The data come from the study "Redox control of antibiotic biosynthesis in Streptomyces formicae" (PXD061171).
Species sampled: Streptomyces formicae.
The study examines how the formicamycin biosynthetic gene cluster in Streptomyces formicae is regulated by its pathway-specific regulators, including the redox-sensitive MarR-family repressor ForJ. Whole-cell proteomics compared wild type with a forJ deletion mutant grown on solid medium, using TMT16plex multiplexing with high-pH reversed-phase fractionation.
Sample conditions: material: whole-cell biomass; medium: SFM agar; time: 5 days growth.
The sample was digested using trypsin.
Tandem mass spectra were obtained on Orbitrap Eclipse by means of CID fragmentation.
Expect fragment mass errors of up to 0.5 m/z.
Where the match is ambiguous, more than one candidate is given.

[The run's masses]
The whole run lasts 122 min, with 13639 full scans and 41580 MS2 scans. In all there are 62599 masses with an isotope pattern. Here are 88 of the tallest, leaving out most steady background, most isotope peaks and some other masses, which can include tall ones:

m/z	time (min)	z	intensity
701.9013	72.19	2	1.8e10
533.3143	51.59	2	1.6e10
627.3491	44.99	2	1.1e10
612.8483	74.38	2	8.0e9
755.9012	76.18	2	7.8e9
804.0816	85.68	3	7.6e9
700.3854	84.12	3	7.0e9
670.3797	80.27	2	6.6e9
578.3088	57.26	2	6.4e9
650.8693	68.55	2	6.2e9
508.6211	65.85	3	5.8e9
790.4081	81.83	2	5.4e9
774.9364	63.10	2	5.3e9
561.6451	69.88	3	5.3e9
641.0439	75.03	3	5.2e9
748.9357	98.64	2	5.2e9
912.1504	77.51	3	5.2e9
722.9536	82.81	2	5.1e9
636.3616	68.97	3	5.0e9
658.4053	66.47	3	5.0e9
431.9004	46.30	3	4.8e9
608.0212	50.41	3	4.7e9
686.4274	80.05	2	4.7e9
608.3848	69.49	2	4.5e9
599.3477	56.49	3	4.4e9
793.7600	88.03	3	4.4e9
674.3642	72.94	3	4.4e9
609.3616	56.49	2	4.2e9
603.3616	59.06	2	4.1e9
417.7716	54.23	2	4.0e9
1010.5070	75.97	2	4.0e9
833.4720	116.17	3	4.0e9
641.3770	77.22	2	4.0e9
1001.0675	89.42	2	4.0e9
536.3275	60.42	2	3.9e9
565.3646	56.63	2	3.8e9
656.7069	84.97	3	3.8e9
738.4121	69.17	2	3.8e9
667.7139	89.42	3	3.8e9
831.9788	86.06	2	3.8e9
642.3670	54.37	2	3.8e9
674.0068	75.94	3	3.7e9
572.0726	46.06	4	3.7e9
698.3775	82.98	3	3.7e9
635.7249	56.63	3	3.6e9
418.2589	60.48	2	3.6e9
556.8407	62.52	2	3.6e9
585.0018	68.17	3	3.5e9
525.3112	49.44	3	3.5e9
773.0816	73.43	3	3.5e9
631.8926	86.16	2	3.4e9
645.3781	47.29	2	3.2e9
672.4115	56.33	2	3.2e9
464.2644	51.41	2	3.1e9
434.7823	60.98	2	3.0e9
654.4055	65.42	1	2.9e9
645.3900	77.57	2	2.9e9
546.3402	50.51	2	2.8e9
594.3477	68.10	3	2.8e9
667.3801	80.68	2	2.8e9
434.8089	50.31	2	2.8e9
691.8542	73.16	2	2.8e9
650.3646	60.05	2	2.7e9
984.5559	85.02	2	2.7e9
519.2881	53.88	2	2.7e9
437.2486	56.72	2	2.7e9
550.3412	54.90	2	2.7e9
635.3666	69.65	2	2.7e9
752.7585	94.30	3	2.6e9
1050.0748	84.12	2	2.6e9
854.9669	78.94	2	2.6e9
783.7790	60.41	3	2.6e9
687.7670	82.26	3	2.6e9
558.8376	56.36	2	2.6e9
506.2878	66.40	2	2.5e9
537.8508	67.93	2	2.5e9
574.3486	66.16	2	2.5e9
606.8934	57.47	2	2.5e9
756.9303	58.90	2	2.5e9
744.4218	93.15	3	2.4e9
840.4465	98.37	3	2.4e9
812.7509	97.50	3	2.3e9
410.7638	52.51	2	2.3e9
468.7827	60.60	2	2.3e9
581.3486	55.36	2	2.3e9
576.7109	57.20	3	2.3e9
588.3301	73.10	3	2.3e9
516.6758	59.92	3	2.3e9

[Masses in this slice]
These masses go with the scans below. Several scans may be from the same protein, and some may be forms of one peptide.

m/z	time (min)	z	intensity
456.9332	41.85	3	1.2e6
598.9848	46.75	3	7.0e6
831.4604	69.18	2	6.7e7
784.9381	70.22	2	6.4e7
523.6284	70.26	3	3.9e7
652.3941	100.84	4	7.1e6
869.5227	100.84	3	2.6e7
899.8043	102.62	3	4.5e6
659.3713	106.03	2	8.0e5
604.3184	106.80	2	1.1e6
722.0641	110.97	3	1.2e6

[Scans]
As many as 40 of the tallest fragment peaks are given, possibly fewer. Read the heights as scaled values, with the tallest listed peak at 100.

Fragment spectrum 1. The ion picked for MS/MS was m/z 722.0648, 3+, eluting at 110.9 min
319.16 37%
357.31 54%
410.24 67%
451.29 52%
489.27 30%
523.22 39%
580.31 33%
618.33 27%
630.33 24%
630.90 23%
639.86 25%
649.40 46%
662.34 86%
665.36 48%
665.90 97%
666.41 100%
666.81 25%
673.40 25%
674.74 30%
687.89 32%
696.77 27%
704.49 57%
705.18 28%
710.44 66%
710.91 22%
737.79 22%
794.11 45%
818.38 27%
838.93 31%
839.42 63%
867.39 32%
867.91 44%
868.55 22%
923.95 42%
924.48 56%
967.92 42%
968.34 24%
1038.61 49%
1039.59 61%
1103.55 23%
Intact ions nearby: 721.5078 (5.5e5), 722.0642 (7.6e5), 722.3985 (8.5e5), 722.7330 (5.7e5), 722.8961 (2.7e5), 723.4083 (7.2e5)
Top candidate: (tmtpro)-TDLLDTVLTAAQEGLSGR [tentative]
Assigned peaks: y3 (319.16), y5 (489.27), y6 (618.33), b9-H2O²⁺ or b9-NH3²⁺ (630.33), b10-H2O²⁺ (665.36), b10²⁺ (674.74), b13²⁺ (838.93), b14²⁺ (867.39), b15²⁺ (923.95)

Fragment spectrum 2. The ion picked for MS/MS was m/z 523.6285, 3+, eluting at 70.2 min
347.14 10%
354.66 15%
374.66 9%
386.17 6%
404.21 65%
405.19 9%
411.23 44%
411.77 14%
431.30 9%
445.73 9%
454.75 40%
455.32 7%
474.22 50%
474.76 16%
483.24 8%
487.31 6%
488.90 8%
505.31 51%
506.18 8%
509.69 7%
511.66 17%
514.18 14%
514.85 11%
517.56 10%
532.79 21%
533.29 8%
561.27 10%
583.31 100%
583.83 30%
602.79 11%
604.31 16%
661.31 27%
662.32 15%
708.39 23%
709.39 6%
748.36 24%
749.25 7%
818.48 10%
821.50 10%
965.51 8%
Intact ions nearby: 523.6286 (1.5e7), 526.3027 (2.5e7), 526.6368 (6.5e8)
Top candidate: (tmtpro)-AQGFLSGVTGTAR [confident]
Assigned peaks: y3 (347.14), y8²⁺ (374.66), y4-H2O (386.17), y4 (404.21), y4 M+1 (405.19), b5²⁺ (411.23), y9²⁺ (431.30), b6-H2O²⁺ (445.73), b6²⁺ (454.75), b7-H2O²⁺ (474.22), b7²⁺ (483.24), y5 (505.31), y5 M+1 (506.18), precursor-H2O³⁺ (517.56), b8²⁺ (532.79), b3 (561.27), b9²⁺ (583.31), b10-H2O²⁺ (602.79), y6 (604.31), y7 (661.31), b4 (708.39), b4 M+1 (709.39), y8 (748.36), y8 M+1 (749.25), b5 (821.50), b7 (965.51)

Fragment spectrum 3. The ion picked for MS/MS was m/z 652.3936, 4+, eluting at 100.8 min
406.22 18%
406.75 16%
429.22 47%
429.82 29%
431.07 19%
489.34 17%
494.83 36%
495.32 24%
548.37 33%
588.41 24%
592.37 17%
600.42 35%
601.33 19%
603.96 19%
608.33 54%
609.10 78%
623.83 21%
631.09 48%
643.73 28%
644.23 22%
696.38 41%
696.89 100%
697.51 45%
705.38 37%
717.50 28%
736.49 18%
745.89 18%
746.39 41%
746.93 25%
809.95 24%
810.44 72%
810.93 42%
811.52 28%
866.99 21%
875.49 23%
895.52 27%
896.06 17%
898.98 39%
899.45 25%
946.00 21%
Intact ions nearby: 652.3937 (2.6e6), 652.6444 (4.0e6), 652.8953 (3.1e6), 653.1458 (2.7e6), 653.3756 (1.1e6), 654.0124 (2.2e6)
Top candidate: (tmtpro)-LAVETGLQVVRPDLPLELIAR [confident]
Assigned peaks: y7²⁺ (406.22), b2 (489.34), b3 (588.41), y17³⁺ (631.09), y12²⁺ (696.89), b4 (717.50), y13²⁺ (746.39), y14²⁺ (810.44), y15²⁺ (866.99), b6 (875.49), y16²⁺ (895.52), b14²⁺ (898.98), y17²⁺ (946.00)

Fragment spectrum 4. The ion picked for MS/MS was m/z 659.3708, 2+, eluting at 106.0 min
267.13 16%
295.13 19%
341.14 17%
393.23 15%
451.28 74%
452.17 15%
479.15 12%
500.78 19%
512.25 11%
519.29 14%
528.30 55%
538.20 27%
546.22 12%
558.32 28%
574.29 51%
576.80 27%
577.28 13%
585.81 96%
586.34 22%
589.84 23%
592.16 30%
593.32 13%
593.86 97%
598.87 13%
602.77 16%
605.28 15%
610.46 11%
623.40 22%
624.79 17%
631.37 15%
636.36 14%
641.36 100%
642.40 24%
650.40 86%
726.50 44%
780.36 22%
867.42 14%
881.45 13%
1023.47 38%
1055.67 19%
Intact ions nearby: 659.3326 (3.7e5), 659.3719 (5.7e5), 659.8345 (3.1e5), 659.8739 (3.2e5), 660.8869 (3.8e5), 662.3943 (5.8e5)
Top candidate: unassigned

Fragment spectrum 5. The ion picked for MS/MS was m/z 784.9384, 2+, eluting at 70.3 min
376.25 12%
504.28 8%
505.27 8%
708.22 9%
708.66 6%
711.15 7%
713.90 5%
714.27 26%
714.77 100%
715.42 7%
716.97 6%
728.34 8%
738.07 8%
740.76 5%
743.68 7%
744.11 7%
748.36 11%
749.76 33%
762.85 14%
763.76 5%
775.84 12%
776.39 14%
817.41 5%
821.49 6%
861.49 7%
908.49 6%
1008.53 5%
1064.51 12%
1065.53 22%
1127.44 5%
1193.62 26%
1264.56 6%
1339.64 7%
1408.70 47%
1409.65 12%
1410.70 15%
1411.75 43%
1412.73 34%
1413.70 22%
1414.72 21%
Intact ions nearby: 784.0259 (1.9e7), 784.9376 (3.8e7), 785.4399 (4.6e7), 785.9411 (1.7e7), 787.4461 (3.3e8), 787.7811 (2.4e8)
The same neutral mass as scan 2, in a different charge state and at about the same time. Recurring here: scan 2's b4, b5, y5 and y8.
Top candidate: (tmtpro)-AQGFLSGVTGTAR [confident]
Assigned peaks: b1 (376.25), b2 (504.28), y5 (505.27), b4 (708.22), y8 (748.36), precursor-H2O²⁺ (775.84), b5 (821.49), y9 (861.49), b6 (908.49), y10 (1008.53), b8 (1064.51), y11 (1065.53), y12 (1193.62)

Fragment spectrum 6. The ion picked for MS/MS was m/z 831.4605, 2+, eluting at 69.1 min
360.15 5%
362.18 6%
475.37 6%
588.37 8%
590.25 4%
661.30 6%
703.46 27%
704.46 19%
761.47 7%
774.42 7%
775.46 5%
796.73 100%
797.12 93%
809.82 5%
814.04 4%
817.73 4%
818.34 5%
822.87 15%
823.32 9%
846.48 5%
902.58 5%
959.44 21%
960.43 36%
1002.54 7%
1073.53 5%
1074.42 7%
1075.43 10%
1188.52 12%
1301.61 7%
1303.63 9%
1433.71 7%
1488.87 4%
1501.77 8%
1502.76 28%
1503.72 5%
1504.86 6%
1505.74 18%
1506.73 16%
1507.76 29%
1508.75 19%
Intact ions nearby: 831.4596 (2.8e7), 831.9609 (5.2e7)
Top candidate: (tmtpro)-GLLDAAGVATEQGR [confident]
Assigned peaks: y3 (360.15), b1 (362.18), b2 (475.37), b3 (588.37), y5 (590.25), y6 (661.30), b4 (703.46), b5 (774.42), b5 M+1 (775.46), precursor-NH3²⁺ (823.32), b7 (902.58), y10 (959.44), y11 (1074.42)

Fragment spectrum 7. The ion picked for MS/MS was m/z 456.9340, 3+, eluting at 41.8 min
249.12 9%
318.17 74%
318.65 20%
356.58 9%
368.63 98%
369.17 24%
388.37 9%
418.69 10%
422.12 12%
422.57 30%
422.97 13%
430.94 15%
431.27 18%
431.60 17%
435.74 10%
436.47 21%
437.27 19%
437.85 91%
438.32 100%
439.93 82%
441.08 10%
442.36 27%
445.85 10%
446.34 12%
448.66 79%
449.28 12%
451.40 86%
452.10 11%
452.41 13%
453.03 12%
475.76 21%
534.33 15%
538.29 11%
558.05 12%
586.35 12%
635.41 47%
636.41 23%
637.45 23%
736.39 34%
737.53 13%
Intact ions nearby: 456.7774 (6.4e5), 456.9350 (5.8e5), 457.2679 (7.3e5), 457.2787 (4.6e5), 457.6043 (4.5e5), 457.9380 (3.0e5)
Top candidate: unknown

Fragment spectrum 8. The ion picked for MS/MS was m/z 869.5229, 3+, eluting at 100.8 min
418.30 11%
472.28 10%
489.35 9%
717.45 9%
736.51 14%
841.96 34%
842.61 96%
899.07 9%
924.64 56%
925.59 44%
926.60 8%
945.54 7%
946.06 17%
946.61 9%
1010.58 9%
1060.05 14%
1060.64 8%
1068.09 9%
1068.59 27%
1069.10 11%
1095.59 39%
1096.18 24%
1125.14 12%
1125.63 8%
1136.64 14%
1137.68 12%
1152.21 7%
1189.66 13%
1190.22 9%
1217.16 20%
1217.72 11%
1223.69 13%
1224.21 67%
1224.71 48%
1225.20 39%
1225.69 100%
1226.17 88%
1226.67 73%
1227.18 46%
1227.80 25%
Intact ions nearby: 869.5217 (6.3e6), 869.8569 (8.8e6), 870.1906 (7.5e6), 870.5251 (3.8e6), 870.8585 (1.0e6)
Same neutral mass as scan 3, at another charge and at about the same time. The peaks in common include that scan's b2, b4 and y17²⁺.
Top candidate: (tmtpro)-LAVETGLQVVRPDLPLELIAR [confident]
Assigned peaks: b1 (418.30), y4 (472.28), b2 (489.35), b4 (717.45), b13²⁺ (841.96), y8 (924.64), y17²⁺ (946.06), y18²⁺ (1010.58), b17²⁺ (1068.59), y20²⁺ (1095.59), b18²⁺ (1125.14), y10 (1136.64), y10 M+1 (1137.68), b20²⁺ (1217.16)

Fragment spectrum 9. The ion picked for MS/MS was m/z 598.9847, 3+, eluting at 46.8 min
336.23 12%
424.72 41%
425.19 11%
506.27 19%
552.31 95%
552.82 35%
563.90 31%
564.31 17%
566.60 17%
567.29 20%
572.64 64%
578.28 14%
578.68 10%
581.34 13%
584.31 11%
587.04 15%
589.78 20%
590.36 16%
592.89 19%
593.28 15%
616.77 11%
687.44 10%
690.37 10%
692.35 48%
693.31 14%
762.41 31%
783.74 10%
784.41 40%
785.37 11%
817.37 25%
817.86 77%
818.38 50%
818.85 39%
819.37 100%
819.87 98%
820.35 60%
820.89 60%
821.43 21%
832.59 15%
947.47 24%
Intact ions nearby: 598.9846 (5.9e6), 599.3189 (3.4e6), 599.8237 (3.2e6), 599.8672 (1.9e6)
Top candidate: (tmtpro)-GASGDRYPGLTSGPR [fairly confident]
Assigned peaks: b6²⁺ (424.72), b7²⁺ (506.27), y10²⁺ (552.31), precursor-H2O³⁺ (593.28), y7 (687.44), b11²⁺ (690.37), b5 (692.35), b5 M+1 (693.31), b13²⁺ (762.41), y8 (784.41), y8 M+1 (785.37), y9 (947.47)

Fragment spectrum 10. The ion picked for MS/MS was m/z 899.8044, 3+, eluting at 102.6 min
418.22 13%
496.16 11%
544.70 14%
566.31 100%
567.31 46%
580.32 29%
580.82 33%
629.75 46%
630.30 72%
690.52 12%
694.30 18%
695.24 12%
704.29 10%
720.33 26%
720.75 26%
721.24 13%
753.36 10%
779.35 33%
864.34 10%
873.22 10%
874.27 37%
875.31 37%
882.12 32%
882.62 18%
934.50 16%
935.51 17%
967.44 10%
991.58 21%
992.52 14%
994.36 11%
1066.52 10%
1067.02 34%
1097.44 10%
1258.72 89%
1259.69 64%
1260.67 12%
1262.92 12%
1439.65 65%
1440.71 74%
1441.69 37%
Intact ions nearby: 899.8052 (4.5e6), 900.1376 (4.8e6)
Top candidate: (tmtpro)-LSGAGPFGPAVPFVEDSAQPFFR [fairly confident]
Assigned peaks: b1 (418.22), y4 (566.31), y4 M+1 (567.31), b10²⁺ (580.32), b11²⁺ (630.30), b5 (690.52), y5 (694.30), y12²⁺ (720.33), y16²⁺ (882.62), b7 (934.50), y8 (967.44), b8 (991.58), b8 M+1 (992.52), b19²⁺ (1067.02), y21²⁺ (1097.44), b11 (1258.72), b11 M+1 (1259.69), y12 (1439.65)

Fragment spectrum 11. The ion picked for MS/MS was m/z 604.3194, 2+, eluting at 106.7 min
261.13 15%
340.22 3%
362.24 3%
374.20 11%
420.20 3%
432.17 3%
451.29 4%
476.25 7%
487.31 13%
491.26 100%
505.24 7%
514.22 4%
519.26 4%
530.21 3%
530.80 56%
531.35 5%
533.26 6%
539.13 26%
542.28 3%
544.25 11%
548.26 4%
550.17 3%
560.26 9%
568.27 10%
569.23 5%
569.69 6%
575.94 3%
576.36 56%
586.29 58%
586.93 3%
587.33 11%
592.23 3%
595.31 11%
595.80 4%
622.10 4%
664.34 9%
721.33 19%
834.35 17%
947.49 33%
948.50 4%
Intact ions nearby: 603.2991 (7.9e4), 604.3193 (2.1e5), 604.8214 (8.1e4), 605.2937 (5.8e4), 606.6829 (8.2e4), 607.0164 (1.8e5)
Top candidate: no reliable match

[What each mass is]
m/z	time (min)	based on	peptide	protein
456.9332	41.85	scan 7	unknown	-
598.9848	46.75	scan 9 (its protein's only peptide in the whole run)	(tmtpro)-GASGDRYPGLTSGPR	Methionine ABC transporter ATP-binding protein (A0A291Q8T1) (rests on one peptide)
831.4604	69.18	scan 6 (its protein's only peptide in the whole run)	(tmtpro)-GLLDAAGVATEQGR	SalK (A0A291QIP6) (rests on one peptide)
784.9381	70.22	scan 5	(tmtpro)-AQGFLSGVTGTAR	Uncharacterized protein (A0A291QES7)
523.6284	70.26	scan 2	(tmtpro)-AQGFLSGVTGTAR	Uncharacterized protein (A0A291QES7)
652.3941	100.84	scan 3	(tmtpro)-LAVETGLQVVRPDLPLELIAR	Uncharacterized protein (A0A291QES7)
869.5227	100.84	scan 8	(tmtpro)-LAVETGLQVVRPDLPLELIAR	Uncharacterized protein (A0A291QES7)
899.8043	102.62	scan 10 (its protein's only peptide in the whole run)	(tmtpro)-LSGAGPFGPAVPFVEDSAQPFFR	corA (rests on one peptide)
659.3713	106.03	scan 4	unknown	-
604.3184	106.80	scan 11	unknown	-
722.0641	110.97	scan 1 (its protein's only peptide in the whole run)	(tmtpro)-TDLLDTVLTAAQEGLSGR (uncertain)	Uncharacterized protein (A0A291Q241), if the peptide is right (rests on one peptide)

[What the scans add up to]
- Scans 2, 3, 5 and 8: 2 peptides of Uncharacterized protein (KY5_4999, A0A291QES7). These scans cover residues 273-293 and 341-353 of its 367 residues.